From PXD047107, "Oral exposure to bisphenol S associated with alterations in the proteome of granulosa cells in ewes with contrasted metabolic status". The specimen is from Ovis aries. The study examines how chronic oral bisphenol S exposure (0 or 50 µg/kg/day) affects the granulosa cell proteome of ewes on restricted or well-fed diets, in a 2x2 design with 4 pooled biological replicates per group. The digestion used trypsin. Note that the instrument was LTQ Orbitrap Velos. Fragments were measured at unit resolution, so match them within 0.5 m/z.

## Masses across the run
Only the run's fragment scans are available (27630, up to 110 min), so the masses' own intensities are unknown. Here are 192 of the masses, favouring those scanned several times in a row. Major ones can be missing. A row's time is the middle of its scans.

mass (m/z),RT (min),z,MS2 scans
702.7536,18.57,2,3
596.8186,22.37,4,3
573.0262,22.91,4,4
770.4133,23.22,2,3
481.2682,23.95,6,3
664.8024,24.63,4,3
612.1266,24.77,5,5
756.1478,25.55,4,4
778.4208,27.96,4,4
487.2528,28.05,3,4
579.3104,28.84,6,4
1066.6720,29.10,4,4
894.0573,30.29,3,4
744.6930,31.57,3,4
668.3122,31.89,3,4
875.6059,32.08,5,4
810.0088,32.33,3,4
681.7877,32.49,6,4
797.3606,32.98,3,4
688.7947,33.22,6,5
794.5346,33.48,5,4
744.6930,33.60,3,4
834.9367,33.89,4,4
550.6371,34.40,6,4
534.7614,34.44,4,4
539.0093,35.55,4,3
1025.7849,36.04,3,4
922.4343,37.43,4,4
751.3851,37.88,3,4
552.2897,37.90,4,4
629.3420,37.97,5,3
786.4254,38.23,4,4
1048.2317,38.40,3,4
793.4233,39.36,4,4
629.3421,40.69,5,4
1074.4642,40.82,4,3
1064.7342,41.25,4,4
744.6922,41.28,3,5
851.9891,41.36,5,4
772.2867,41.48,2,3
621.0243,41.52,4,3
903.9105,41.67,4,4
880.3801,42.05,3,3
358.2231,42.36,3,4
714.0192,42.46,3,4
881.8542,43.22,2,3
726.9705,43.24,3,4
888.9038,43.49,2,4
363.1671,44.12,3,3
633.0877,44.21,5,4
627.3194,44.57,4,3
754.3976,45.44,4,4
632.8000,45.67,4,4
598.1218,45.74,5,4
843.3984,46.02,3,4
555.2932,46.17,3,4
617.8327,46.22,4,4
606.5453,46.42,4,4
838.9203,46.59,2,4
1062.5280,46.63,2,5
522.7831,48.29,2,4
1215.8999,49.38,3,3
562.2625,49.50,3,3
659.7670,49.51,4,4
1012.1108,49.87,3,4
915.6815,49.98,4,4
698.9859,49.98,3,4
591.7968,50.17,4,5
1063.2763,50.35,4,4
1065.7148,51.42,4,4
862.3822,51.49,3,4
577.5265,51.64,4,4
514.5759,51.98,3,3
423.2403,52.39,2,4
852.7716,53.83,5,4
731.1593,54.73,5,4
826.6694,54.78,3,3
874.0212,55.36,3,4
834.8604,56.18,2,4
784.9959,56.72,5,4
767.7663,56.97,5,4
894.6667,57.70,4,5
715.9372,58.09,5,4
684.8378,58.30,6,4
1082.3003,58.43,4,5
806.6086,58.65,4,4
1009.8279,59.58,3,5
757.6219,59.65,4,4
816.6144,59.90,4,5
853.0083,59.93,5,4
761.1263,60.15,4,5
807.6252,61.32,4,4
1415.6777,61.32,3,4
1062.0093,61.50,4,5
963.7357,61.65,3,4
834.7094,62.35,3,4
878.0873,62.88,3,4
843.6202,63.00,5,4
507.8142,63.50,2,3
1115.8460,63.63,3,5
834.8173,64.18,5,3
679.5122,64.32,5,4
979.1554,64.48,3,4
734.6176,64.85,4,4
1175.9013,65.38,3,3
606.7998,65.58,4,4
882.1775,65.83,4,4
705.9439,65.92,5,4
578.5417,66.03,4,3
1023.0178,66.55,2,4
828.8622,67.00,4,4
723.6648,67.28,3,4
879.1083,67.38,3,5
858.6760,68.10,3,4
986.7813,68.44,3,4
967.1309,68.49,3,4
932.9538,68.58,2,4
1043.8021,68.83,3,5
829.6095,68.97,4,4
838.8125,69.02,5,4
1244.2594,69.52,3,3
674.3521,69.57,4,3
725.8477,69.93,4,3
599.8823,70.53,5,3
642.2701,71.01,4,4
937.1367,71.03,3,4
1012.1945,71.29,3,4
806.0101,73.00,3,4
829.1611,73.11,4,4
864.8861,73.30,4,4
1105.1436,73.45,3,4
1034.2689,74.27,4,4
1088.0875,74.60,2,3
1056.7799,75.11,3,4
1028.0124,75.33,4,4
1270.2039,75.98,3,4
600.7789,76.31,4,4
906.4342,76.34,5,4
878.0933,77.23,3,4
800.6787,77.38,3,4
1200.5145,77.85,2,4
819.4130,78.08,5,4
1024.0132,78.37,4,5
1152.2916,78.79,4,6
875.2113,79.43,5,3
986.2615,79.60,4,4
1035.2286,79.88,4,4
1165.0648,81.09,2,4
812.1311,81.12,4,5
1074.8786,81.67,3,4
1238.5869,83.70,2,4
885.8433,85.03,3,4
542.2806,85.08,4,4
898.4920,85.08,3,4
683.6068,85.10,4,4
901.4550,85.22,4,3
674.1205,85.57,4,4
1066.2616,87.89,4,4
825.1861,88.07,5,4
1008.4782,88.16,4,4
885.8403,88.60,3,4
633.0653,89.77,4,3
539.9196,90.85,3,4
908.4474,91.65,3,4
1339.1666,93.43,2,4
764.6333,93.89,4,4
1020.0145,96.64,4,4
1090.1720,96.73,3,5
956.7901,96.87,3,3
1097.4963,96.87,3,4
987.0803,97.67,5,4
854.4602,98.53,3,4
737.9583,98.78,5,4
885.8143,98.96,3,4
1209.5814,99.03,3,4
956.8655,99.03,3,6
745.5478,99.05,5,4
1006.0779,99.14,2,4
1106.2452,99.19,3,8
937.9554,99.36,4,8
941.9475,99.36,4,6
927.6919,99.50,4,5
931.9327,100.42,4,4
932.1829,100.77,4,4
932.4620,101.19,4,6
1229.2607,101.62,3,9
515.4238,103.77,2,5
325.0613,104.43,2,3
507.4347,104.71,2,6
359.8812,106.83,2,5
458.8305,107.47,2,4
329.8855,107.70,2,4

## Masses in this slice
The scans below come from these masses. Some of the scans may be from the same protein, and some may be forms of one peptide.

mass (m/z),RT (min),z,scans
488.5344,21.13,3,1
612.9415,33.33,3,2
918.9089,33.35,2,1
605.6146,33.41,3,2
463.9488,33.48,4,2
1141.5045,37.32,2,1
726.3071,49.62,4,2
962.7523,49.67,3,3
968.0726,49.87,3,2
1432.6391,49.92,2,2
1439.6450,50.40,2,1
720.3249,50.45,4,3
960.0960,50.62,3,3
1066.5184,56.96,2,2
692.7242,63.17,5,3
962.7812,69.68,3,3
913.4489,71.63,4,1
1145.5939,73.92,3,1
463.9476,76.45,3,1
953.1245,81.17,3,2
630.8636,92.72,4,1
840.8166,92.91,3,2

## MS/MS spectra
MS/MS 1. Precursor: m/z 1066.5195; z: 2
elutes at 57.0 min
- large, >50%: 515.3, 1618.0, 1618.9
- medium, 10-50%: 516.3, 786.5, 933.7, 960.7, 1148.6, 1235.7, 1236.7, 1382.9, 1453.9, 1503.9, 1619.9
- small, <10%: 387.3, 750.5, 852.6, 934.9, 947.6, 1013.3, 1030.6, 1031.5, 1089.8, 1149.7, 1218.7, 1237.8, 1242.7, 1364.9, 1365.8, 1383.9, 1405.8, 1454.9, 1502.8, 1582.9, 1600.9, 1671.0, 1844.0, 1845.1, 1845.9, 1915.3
Suggested sequence: VLYSSEAFSTNFRDPEAAK
Confidence: 0.99
Protein: Serpin domain-containing protein (JEQ12_008024, A0A835ZYK2)
Annotated peaks: b14 1618.0 | y5 515.3 | b14 M+1 1618.9 | y11 1235.7 | y12 1382.9 | y11 M+1 1236.7 | y17 2+ 960.7 | y13 1453.9 | y5 M+1 516.3 | y10 1148.6 | y8 933.7 | y7 786.5 | y13 M+1 1454.9 | b7 750.5 | y12 M+1 1383.9 | y11-NH3 1218.7 | b13 1502.8 | y12-H2O 1364.9 | y10 M+1 1149.7 | y14 1582.9 | b14-NH3 1600.9 | b16 1844.0 | y9-NH3 1030.6

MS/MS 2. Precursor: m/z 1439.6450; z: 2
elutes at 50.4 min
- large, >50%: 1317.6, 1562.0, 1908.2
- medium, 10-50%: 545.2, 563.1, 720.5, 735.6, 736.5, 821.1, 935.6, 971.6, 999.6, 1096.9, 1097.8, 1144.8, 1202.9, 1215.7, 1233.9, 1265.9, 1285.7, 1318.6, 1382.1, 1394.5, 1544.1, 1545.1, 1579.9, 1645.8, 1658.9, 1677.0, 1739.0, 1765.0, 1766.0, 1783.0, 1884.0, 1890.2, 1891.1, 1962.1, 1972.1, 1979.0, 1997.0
Suggested sequence: TC[Carbamidomethyl]VADESHAGC[Carbamidomethyl]EKSLHTLFGDE[Methyl]LC[Carbamidomethyl]K
Confidence: 0.20
Alternatives: TC[Carbamidomethyl]VADESHAGC[Carbamidomethyl]EKSLHTLFGD[Methyl]ELC[Carbamidomethyl]K (confidence 0.15)
Positional isomers that this scan does not fully resolve.
Protein: Albumin (ALB, P02769, Bos taurus), a common contaminant, if the peptide is right
Annotated peaks under the best match: b12 1317.6 | y16 1908.2 | y13 1562.0 | y6 735.6 | y10 1233.9 | y4 563.1 | b16 1783.0 | y17-NH3 1962.1 | y17 or b18-H2O 1979.0 | b17 1884.0 | b12 M+1 1318.6 | b15 1645.8 | b16-NH3 1766.0 | b18 1997.0 | b9 971.6 | y6 M+1 736.5 | y16-H2O 1890.2 | y9 1096.9 | y16-H2O M+1 1891.1 | b16-H2O 1765.0

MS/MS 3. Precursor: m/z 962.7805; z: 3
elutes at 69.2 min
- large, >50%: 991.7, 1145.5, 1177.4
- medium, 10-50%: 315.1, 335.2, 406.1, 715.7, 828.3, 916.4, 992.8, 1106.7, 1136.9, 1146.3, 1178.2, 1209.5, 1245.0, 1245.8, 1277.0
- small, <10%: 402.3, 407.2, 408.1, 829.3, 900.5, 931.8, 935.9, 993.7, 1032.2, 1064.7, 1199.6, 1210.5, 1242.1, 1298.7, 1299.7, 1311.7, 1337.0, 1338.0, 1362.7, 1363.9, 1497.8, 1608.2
Suggested sequence: C[Carbamidomethyl]C[Carbamidomethyl]TKPESERMPC[Propionamide]TEDYLSLILNR
Confidence: 0.60
Protein: Albumin (ALB, P02769, Bos taurus), a common contaminant, if the peptide is right
Annotated peaks: y8 991.7 | y8 M+1 992.8 | y9 1106.7 | y5 2+ 315.1 | y6 715.7 | y3 402.3 | y11 1337.0 | y11 M+1 1338.0 | y22 2+ 1363.9

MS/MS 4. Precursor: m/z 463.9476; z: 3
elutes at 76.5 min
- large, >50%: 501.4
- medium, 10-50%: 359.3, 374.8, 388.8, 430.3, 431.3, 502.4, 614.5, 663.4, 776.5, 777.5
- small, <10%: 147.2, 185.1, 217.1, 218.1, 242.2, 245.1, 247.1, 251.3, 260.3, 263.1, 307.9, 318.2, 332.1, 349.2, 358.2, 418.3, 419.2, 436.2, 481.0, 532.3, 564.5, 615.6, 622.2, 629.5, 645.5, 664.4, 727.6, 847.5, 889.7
Suggested sequence: FDRPFLIAAVLK
Confidence: 0.99
Protein: Serpin domain-containing protein (JEQ12_008024, A0A835ZYK2)
Annotated peaks: y5 501.4 | y6 614.5 | b6 776.5 | y4 430.3 | b6 2+ 388.8 | y5 M+1 502.4 | b5 663.4 | b6 M+1 777.5 | y3 359.3 | y6 M+1 615.6 | y6 2+ 307.9 | b2-H2O 245.1 | b3 419.2 | y7 727.6 | b5 M+1 664.4 | b8 2+ 481.0 | y2 260.3 | y10 2+ 564.5 | b2 263.1 | y2-H2O 242.2 | y5 2+ 251.3 | y1 147.2

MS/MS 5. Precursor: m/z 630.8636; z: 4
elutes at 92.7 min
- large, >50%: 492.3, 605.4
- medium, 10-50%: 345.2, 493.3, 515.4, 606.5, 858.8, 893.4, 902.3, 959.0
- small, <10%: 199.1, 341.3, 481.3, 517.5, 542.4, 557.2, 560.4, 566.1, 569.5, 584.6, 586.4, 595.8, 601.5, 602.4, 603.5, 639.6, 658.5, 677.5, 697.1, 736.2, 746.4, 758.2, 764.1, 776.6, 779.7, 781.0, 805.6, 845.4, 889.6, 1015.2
Suggested sequence: FDRPFLIAAVLKDTQSIIFLGR
Confidence: 0.99
Protein: Serpin domain-containing protein (JEQ12_008024, A0A835ZYK2)
Annotated peaks: y5 605.4 | y4 492.3 | y5 M+1 606.5 | y4 M+1 493.3 | b16 2+ 902.3 | b15 2+ 858.8 | y3 345.2 | b17 2+ 959.0 | y14-H2O 3+ or y14-NH3 3+ 515.4 | b12-H2O 2+ or b18 3+ 677.5 | b10 2+ 566.1 | y7 805.6 | b7 889.6 | b18 2+ 1015.2 | b6 776.6 | y14 2+ 781.0

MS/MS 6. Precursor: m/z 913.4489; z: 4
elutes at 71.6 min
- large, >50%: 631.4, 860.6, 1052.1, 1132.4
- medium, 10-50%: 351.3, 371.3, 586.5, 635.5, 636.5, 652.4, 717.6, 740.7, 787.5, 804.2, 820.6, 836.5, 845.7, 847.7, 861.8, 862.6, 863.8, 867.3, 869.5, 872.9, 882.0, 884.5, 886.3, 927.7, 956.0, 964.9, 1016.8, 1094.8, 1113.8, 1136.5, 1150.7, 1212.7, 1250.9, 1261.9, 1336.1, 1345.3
Suggested sequence: no reliable match

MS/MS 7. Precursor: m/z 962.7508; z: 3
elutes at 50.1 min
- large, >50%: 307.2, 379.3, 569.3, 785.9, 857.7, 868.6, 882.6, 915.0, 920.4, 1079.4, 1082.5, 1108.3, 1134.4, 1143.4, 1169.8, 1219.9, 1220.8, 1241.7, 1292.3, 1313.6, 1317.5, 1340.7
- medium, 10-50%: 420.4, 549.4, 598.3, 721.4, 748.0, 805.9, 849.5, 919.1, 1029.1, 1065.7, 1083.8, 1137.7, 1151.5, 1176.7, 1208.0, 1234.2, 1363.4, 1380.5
Suggested sequence: not identified

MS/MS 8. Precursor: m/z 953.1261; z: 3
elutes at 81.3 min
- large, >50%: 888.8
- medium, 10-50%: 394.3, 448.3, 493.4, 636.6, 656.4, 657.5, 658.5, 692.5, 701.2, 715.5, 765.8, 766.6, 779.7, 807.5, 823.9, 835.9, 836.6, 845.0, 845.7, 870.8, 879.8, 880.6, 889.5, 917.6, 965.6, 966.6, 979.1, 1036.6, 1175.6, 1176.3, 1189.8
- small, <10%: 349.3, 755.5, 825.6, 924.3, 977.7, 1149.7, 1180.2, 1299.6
Suggested sequence: KEVEGDDVPESIMLEMKANFSLPEK with a sodium ion in place of a proton (+21.982 Da); the site is not settled
Confidence: 0.30
Protein: Heterogeneous nuclear ribonucleoprotein U-like protein 2 (JEQ12_011147, A0A6P3EFF8), if the peptide is right
Annotated peaks: b21 2+ 1175.6 | b6 or y11 2+ 658.5 | b15 2+ 836.6

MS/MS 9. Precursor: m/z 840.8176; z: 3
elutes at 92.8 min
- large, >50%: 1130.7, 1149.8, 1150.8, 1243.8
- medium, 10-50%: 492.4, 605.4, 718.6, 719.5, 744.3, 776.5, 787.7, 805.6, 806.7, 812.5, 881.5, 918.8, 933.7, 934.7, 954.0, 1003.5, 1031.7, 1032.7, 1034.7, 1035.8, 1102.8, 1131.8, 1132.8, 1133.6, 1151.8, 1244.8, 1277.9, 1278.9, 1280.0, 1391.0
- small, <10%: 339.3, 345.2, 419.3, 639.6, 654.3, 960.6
Same neutral mass as scan 5, at another charge and at about the same time. Recurring here: that scan's b6, y3, y4, y5 and y7.
Suggested sequence: FDRPFLIAAVLKDTQSIIFLGR
Confidence: 0.99
Protein: Serpin domain-containing protein (JEQ12_008024, A0A835ZYK2)
Annotated peaks: y10 1149.8 | b10 1130.7 | y10 M+1 1150.8 | b11 1243.8 | y7 805.6 | y9 1034.7 | b9 1031.7 | b10 M+1 1131.8 | b11 M+1 1244.8 | y11 1277.9 | y5 605.4 | y8 933.7 | y7 M+1 806.7 | y11 M+1 1278.9 | b9 M+1 1032.7 | y4 492.4 | y8 M+1 934.7 | y9 M+1 1035.8 | b13 2+ 744.3 | y6 718.6 | y18 2+ 1003.5 | a10 1102.8 | y7-H2O 787.7 | y12 1391.0 | b6 776.5 | y11 2+ 639.6 | y3 345.2 | b3 419.3 | b8 960.6

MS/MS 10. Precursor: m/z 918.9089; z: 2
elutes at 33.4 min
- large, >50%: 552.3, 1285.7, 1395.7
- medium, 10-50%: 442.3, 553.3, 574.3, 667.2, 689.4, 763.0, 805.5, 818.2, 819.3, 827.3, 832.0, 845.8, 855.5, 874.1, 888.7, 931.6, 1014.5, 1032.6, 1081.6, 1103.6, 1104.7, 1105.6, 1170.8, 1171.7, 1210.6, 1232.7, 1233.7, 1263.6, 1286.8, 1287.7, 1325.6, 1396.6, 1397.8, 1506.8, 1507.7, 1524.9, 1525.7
Suggested sequence: LAKEYEATLEEC[Carbamidomethyl]C[Carbamidomethyl]AK plus a sodium ion in place of a proton (+21.982 Da), site not determined
Confidence: 0.90
Protein: Albumin (ALB, P02769, Bos taurus), a common contaminant
Annotated peaks: y9 2+ 552.3 | y11 1395.7 | y9 1103.6 | y6 or y13-H2O 2+ 818.2 | y10 1232.7 | b10 1170.8 | b8-H2O 888.7 | y11 M+1 1396.6 | y9 M+1 1104.7 | b7 805.5 | y13 2+ 827.3 | y8 1032.6 | b4 442.3 | y10 M+1 1233.7 | y12 2+ 763.0 | y12-NH3 1507.7 | y5 667.2 | y12 1524.9 | y12-H2O 1506.8 | y7 931.6 | y8-H2O 1014.5 | b10 M+1 1171.7

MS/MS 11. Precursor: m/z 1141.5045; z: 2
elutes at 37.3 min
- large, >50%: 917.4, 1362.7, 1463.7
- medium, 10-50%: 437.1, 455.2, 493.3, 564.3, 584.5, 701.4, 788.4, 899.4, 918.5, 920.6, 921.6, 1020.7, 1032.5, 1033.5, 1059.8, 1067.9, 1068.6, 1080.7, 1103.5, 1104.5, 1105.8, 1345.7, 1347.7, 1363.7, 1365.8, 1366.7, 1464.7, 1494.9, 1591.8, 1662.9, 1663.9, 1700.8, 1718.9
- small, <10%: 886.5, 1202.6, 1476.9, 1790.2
Suggested sequence: ELTEFAKTC[Carbamidomethyl]VADESHAGC[Carbamidomethyl]EK
Confidence: 0.99
Protein: Albumin (ALB, P02769, Bos taurus), a common contaminant
Annotated peaks: y13 1463.7 | y8 917.4 | y12 1362.7 | y10 1103.5 | y13 M+1 1464.7 | b12 1365.8 | y14 1591.8 | y5 564.3 | y9 1032.5 | y8-H2O 899.4 | y12-NH3 1345.7 | y4 493.3 | b12-H2O 1347.7 | y7 788.4 | b12 M+1 1366.7 | y6 701.4 | y10 M+1 1104.5 | y9 M+1 1033.5 | y12 M+1 1363.7 | y15 1662.9 | b13 1494.9 | b8 920.6 | b15-H2O 1700.8 | b15 1718.9 | y8 M+1 918.5 | b4-H2O 455.2 | y18 2+ 1020.7 | b9 1080.7 | y11 1202.6

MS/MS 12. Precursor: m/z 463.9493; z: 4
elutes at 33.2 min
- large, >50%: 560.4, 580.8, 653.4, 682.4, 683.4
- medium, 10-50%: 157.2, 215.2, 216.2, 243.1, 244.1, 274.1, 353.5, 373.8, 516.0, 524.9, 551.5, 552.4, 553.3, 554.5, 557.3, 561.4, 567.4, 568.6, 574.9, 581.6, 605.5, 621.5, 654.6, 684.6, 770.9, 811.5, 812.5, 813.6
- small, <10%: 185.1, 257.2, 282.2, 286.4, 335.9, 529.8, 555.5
Suggested sequence: LAKEYEATLEEC[Carbamidomethyl]C[Carbamidomethyl]AK and a calcium ion in place of two protons (+37.947 Da), position not fixed by the fragments
Confidence: 0.90
Protein: Albumin (ALB, P02769, Bos taurus), a common contaminant
Annotated peaks: y14 3+ 580.8 | y9 2+ 560.4 | b10 2+ 574.9 | y8 2+ 524.9 | a2 or b3 2+ 157.2 | b5 605.5 | y12 2+ 770.9 | b2 185.1

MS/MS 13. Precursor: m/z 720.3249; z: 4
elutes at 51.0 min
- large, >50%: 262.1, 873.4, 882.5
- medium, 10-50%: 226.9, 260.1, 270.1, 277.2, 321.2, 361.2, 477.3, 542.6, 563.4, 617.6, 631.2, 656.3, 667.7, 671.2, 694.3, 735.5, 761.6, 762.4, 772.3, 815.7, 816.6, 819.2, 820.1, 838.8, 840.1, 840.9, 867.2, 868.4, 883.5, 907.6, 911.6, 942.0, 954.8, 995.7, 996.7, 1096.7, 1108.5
Suggested sequence: TC[Carbamidomethyl]VADESHAGC[Carbamidomethyl]EKSLHTLFGDELC[Propionamide]K
Confidence: 0.90
Protein: Albumin (ALB, P02769, Bos taurus), a common contaminant
Annotated peaks: y23 3+ 873.4 | y7 882.5 | b2 262.1 | y22 3+ 840.1 | y6 735.5 | y7 M+1 883.5 | y4 563.4 | y9 1096.7 | y16 2+ 954.8 | b3 361.2 | y21 3+ 816.6 | y2 321.2 | b24 3+ 911.6 | y8 995.7 | y10 2+ 617.6

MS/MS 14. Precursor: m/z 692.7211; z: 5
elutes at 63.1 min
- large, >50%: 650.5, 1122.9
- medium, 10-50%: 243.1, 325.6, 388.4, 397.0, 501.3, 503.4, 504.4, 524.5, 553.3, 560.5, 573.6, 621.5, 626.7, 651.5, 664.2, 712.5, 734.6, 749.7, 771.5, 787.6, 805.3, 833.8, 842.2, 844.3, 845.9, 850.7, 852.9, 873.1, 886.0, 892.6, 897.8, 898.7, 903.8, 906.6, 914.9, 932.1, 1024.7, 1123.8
Suggested sequence: unassigned

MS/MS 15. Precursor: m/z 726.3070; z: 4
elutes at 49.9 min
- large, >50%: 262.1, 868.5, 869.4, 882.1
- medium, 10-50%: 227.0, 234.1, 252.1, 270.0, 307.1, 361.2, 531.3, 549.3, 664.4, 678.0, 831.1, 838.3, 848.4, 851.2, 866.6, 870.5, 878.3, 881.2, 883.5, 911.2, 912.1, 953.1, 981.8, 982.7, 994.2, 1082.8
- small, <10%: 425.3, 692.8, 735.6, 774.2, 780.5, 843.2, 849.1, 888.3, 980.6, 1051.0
Suggested sequence: TC[Carbamidomethyl]VADESHAGC[Carbamidomethyl]EKSLHTLFGDELC[Carbamidomethyl]K, carrying a calcium ion in place of two protons (+37.947 Da) at an undetermined site
Confidence: 0.40
Protein: Albumin (ALB, P02769, Bos taurus), a common contaminant, if the peptide is right
Annotated peaks: y7 868.5 | b2 262.1 | y7 M+1 869.4 | y23 3+ 881.2 | y4 549.3 | y2 307.1 | a2 234.1 | y22 3+ 848.4 | b3 361.2 | b16 2+ 911.2 | y4-H2O 531.3 | y5 664.4 | b19-H2O 2+ or y9 1082.8

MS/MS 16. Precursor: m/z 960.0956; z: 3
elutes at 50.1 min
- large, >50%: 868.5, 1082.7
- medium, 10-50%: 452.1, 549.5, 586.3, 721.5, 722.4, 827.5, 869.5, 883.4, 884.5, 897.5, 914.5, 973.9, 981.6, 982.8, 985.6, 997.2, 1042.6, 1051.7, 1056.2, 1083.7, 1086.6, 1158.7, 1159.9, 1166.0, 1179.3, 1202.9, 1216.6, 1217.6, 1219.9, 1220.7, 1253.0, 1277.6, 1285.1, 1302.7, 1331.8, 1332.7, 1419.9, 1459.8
Suggested sequence: TC[Propionamide]VADESHAGC[Carbamidomethyl]EKSLHTLFGDELC[Carbamidomethyl]K
Confidence: 0.70
Protein: Albumin (ALB, P02769, Bos taurus), a common contaminant, if the peptide is right
Annotated peaks: y9 1082.7 | y7 868.5 | y6 721.5 | y9 M+1 1083.7 | y7 M+1 869.5 | y11 1332.7 | b21 2+ 1166.0 | y20 2+ 1159.9 | y10 1219.9 | y22 2+ 1253.0 | y8 981.6 | b13 1459.8 | b12 1331.8 | b9 985.6 | y8 M+1 982.8 | y4 549.5 | b18-H2O 2+ 997.2 | b8-NH3 897.5 | y12 1419.9 | y10 M+1 1220.7 | b10 1042.6 | y6 M+1 722.4 | y18 2+ 1051.7 | b8 914.5

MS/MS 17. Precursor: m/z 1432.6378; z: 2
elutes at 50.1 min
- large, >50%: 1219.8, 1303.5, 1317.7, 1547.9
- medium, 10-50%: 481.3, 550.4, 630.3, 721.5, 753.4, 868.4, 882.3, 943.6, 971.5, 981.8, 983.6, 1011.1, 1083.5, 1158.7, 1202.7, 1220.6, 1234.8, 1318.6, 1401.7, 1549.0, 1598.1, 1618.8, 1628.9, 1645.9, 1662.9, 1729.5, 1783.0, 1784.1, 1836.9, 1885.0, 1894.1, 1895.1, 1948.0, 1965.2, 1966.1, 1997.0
Compared with scan 13, the neutral mass is about 14.01 Da lighter. Shifted by that mass: scan 13's y6 to 721.5, y7 to 868.4, y8 to 981.8.
Suggested sequence: TC[Carbamidomethyl]VADESHAGC[Carbamidomethyl]EKSLHTLFGDELC[Carbamidomethyl]K
Confidence: 0.90
Protein: Albumin (ALB, P02769, Bos taurus), a common contaminant
Annotated peaks: y13 1547.9 | b12 1317.7 | y10 1219.8 | b9 971.5 | y17 1965.2 | y13 M+1 1549.0 | b15 1645.9 | y16 1894.1 | y7 868.4 | y6 721.5 | y16 M+1 1895.1 | b16 1783.0 | y10 M+1 1220.6 | b18 1997.0 | b12 M+1 1318.6 | b21 2+ 1158.7 | b16 M+1 1784.1 | y17 M+1 1966.1 | b15-NH3 1628.9 | y8 981.8 | a9 943.6 | y10-NH3 1202.7

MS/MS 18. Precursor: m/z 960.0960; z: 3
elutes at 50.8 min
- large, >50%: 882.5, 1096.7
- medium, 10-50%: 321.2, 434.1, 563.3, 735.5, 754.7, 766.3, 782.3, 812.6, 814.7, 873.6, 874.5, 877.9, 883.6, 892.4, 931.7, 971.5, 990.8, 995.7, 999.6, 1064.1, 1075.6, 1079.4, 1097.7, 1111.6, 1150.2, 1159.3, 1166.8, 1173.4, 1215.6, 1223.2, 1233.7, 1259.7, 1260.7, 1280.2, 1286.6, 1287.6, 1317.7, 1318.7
Same neutral mass as scan 13, at another charge and at about the same time. The peaks in common include that scan's y2, y4, y6, y7, y8, y9 and y23 3+.
Suggested sequence: TC[Carbamidomethyl]VADESHAGC[Carbamidomethyl]EKSLHTLFGDELC[Propionamide]K
Confidence: 0.75
Protein: Albumin (ALB, P02769, Bos taurus), a common contaminant, if the peptide is right
Annotated peaks: y7 882.5 | y9 1096.7 | y7 M+1 883.6 | y10 1233.7 | y4 563.3 | b12 1317.7 | b9 971.5 | y8 995.7 | y22 2+ 1259.7 | y20 2+ 1166.8 | b12 M+1 1318.7 | y9 M+1 1097.7 | y2 321.2 | y6 735.5 | b22 2+ 1223.2 | y23 3+ 873.6 | b16 2+ 892.4 | b15-H2O 2+ 814.7

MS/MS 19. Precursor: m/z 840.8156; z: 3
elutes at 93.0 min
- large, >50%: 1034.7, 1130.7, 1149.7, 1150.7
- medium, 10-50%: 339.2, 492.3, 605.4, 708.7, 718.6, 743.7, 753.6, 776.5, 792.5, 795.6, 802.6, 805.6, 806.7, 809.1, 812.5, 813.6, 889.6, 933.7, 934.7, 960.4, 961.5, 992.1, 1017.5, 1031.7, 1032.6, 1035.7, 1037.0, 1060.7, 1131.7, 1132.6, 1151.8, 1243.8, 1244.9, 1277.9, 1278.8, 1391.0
The same neutral mass as scan 5, in a different charge state and at about the same time. Shared peaks include that scan's b6, b7, y4, y5 and y7.
Suggested sequence: FDRPFLIAAVLKDTQSIIFLGR
Confidence: 0.99
Protein: Serpin domain-containing protein (JEQ12_008024, A0A835ZYK2)
Annotated peaks: y10 1149.7 | b10 1130.7 | y9 1034.7 | y10 M+1 1150.7 | y7 805.6 | b10 M+1 1131.7 | b11 1243.8 | b9 1031.7 | y8 933.7 | y11 1277.9 | b11 M+1 1244.9 | y5 605.4 | y7 M+1 806.7 | b9 M+1 1032.6 | y9 M+1 1035.7 | y4 492.3 | b7 889.6 | b6 776.5 | y20 3+ 753.6 | y6 718.6 | y11 M+1 1278.8 | y8 M+1 934.7 | y12 1391.0

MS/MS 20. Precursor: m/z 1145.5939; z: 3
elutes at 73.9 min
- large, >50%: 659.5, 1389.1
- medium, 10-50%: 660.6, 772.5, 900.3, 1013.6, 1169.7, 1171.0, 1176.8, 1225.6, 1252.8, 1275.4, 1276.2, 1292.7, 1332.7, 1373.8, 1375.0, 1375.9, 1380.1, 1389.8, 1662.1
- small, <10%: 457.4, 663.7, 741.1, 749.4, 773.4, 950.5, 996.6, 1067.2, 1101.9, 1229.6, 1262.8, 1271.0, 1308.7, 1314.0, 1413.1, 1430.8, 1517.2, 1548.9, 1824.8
Suggested sequence: VSQVVHSAVLDVDEEGTEGAAATGVQIIPQSSLK
Confidence: 0.60
Protein: Serpin domain-containing protein (JEQ12_008024, A0A835ZYK2), if the peptide is right
Annotated peaks: y6 659.5 | b28 2+ 1389.1 | y7 772.5 | y11 1169.7 | y6 M+1 660.6 | y9 1013.6 | y12-H2O 1252.8 | y12 1271.0 | y26 2+ 1314.0 | y7 M+1 773.4 | y9-NH3 996.6

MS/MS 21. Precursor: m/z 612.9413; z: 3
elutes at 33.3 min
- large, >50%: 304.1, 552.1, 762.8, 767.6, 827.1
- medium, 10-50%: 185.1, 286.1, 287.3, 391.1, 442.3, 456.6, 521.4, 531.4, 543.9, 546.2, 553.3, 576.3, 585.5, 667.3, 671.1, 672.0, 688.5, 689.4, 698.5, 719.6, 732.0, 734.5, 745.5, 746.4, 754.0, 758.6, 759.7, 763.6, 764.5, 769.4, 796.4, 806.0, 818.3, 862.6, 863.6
The same neutral mass as scan 10, in a different charge state and at about the same time. The peaks in common include that scan's b4, y5, y12 2+ and y13 2+.
Suggested sequence: LAKEYEATLEEC[Carbamidomethyl]C[Carbamidomethyl]AK, carrying a sodium ion in place of a proton (+21.982 Da) at an undetermined site
Confidence: 0.90
Protein: Albumin (ALB, P02769, Bos taurus), a common contaminant
Annotated peaks: y12 2+ 762.8 | y13 2+ 827.1 | y5 667.3 | y11 2+ 698.5 | b4 442.3 | y14 2+ 862.6 | y6 818.3 | y12-H2O 2+ 754.0 | b6 734.5 | b2 185.1

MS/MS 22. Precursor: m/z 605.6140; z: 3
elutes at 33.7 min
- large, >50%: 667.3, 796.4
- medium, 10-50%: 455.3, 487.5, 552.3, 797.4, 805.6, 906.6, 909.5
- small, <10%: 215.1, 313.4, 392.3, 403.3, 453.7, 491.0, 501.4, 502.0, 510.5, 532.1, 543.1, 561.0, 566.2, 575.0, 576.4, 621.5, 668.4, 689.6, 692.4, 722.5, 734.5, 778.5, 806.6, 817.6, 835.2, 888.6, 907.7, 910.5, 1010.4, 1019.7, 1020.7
Relative to scan 21, this peptide measures about 21.98 Da lighter. The peaks in common include scan 21's b6 and y5. Moved by the same mass: scan 21's y6 to 796.4.
Suggested sequence: LAKEYEATLEEC[Carbamidomethyl]C[Carbamidomethyl]AK
Confidence: 0.99
Protein: Albumin (ALB, P02769, Bos taurus), a common contaminant
Annotated peaks: y6 796.4 | y5 667.3 | b8 906.6 | b7 805.6 | y6 M+1 797.4 | y7 909.5 | y7 2+ 455.3 | y5 M+1 668.4 | b6 734.5 | b8-H2O 888.6 | b10 2+ 575.0 | b8 M+1 907.7 | b9 2+ 510.5 | b3 313.4 | b9-H2O 2+ 501.4 | b7 M+1 806.6 | y6-H2O 778.5 | b14 2+ 835.2 | b9 1019.7 | y7 M+1 910.5 | b7 2+ 403.3

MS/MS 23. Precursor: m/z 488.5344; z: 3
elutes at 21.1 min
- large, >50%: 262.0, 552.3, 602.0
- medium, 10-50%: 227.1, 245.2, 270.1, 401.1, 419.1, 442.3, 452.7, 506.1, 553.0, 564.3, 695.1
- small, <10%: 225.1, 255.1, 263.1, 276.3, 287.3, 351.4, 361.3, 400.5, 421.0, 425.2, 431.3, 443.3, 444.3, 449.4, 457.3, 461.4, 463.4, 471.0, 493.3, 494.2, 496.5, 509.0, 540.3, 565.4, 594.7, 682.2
Compared with scan 11, this peptide measures about 818.41 Da lighter. Shared peaks include scan 11's y4 and y5. Shifted by that mass: scan 11's b9 to 262.0 (b2 here).
Suggested sequence: TC[Carbamidomethyl]VADESHAGC[Carbamidomethyl]EK
Confidence: 0.99
Protein: Albumin (ALB, P02769, Bos taurus), a common contaminant
Annotated peaks: y11 2+ 602.0 | b2 262.0 | y10 2+ 552.3 | y5 564.3 | b10-H2O 2+ 506.1 | b3 361.3 | y2 276.3 | y4 493.3 | y5 M+1 565.4 | b11 2+ 594.7 | y6 2+ 351.4

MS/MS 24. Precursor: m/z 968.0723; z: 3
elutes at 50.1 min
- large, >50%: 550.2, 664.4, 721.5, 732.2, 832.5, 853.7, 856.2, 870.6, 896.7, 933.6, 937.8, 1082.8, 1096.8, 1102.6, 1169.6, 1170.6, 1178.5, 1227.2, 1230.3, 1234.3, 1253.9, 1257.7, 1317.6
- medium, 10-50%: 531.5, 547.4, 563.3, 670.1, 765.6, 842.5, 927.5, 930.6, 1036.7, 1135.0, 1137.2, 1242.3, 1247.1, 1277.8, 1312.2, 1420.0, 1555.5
Suggested sequence: TC[Carbamidomethyl]VADESHAGC[Carbamidomethyl]EKSLHTLFGDELC[Carbamidomethyl]K and a calcium ion in place of two protons (+37.947 Da), position not fixed by the fragments
Confidence: 0.40
Protein: Albumin (ALB, P02769, Bos taurus), a common contaminant, if the peptide is right
Annotated peaks: y5 664.4 | y20 2+ 1178.5 | y9 1082.8 | y15 2+ 937.8 | y6 721.5 | b5 547.4 | b22 2+ 1242.3 | y12 1420.0 | b15 2+ 842.5

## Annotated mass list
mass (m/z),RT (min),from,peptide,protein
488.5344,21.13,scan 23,TC[Carbamidomethyl]VADESHAGC[Carbamidomethyl]EK,"ALB of Bos taurus, a contaminant"
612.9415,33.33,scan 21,"LAKEYEATLEEC[Carbamidomethyl]C[Carbamidomethyl]AK, carrying a sodium ion in place of a proton (+21.982 Da) at an undetermined site","ALB of Bos taurus, a contaminant"
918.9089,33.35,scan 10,LAKEYEATLEEC[Carbamidomethyl]C[Carbamidomethyl]AK with a sodium ion in place of a proton (+21.982 Da) (unlocalised),"ALB of Bos taurus, a contaminant"
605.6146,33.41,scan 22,LAKEYEATLEEC[Carbamidomethyl]C[Carbamidomethyl]AK,"ALB of Bos taurus, a contaminant"
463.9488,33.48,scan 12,LAKEYEATLEEC[Carbamidomethyl]C[Carbamidomethyl]AK + a calcium ion in place of two protons (+37.947 Da) (site open),"ALB of Bos taurus, a contaminant"
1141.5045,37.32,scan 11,ELTEFAKTC[Carbamidomethyl]VADESHAGC[Carbamidomethyl]EK,"ALB of Bos taurus, a contaminant"
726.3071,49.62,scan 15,TC[Carbamidomethyl]VADESHAGC[Carbamidomethyl]EKSLHTLFGDELC[Carbamidomethyl]K with a calcium ion in place of two protons (+37.947 Da); the site is not settled (only a guess),"ALB of Bos taurus, a contaminant, if the peptide is right"
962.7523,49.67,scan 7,unlabelled,-
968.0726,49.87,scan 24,"TC[Carbamidomethyl]VADESHAGC[Carbamidomethyl]EKSLHTLFGDELC[Carbamidomethyl]K, carrying a calcium ion in place of two protons (+37.947 Da) at an undetermined site (only a guess)","ALB of Bos taurus, a contaminant, if the peptide is right"
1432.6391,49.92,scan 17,TC[Carbamidomethyl]VADESHAGC[Carbamidomethyl]EKSLHTLFGDELC[Carbamidomethyl]K,"ALB of Bos taurus, a contaminant"
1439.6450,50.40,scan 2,TC[Carbamidomethyl]VADESHAGC[Carbamidomethyl]EKSLHTLFGDE[Methyl]LC[Carbamidomethyl]K (only a guess),"ALB of Bos taurus, a contaminant, if the peptide is right"
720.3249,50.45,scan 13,TC[Carbamidomethyl]VADESHAGC[Carbamidomethyl]EKSLHTLFGDELC[Propionamide]K,"ALB of Bos taurus, a contaminant"
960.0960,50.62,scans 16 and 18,TC[Carbamidomethyl]VADESHAGC[Carbamidomethyl]EKSLHTLFGDELC[Propionamide]K (uncertain),"ALB of Bos taurus, a contaminant, if the peptide is right"
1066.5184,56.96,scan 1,VLYSSEAFSTNFRDPEAAK,Serpin domain-containing protein (A0A835ZYK2)
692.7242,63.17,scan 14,unlabelled,-
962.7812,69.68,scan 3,C[Carbamidomethyl]C[Carbamidomethyl]TKPESERMPC[Propionamide]TEDYLSLILNR (uncertain),"ALB of Bos taurus, a contaminant, if the peptide is right"
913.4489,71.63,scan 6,unlabelled,-
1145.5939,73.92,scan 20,VSQVVHSAVLDVDEEGTEGAAATGVQIIPQSSLK (uncertain),"Serpin domain-containing protein (A0A835ZYK2), if the peptide is right"
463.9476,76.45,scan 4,FDRPFLIAAVLK,Serpin domain-containing protein (A0A835ZYK2)
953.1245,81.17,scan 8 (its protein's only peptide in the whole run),"KEVEGDDVPESIMLEMKANFSLPEK plus a sodium ion in place of a proton (+21.982 Da), site not determined (only a guess)","Heterogeneous nuclear ribonucleoprotein U-like protein 2 (A0A6P3EFF8), if the peptide is right (rests on one peptide)"
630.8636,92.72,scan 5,FDRPFLIAAVLKDTQSIIFLGR,Serpin domain-containing protein (A0A835ZYK2)
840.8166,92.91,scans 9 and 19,FDRPFLIAAVLKDTQSIIFLGR,Serpin domain-containing protein (A0A835ZYK2)

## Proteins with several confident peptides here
- Scans 1, 4, 5, 9 and 19: 3 peptides of Serpin domain-containing protein (JEQ12_008024, A0A835ZYK2). These scans cover residues 156-174 and 388-409 of its 416 residues. Scan 20 may belong here too.
- Scans 10, 11, 12, 13, 17, 21, 22 and 23: 4 peptides of Albumin (ALB, P02769, Bos taurus), a common contaminant. These scans cover residues 69-100 and 372-386 of its 607 residues. Scans 2, 3, 15, 16, 18 and 24 may belong here too.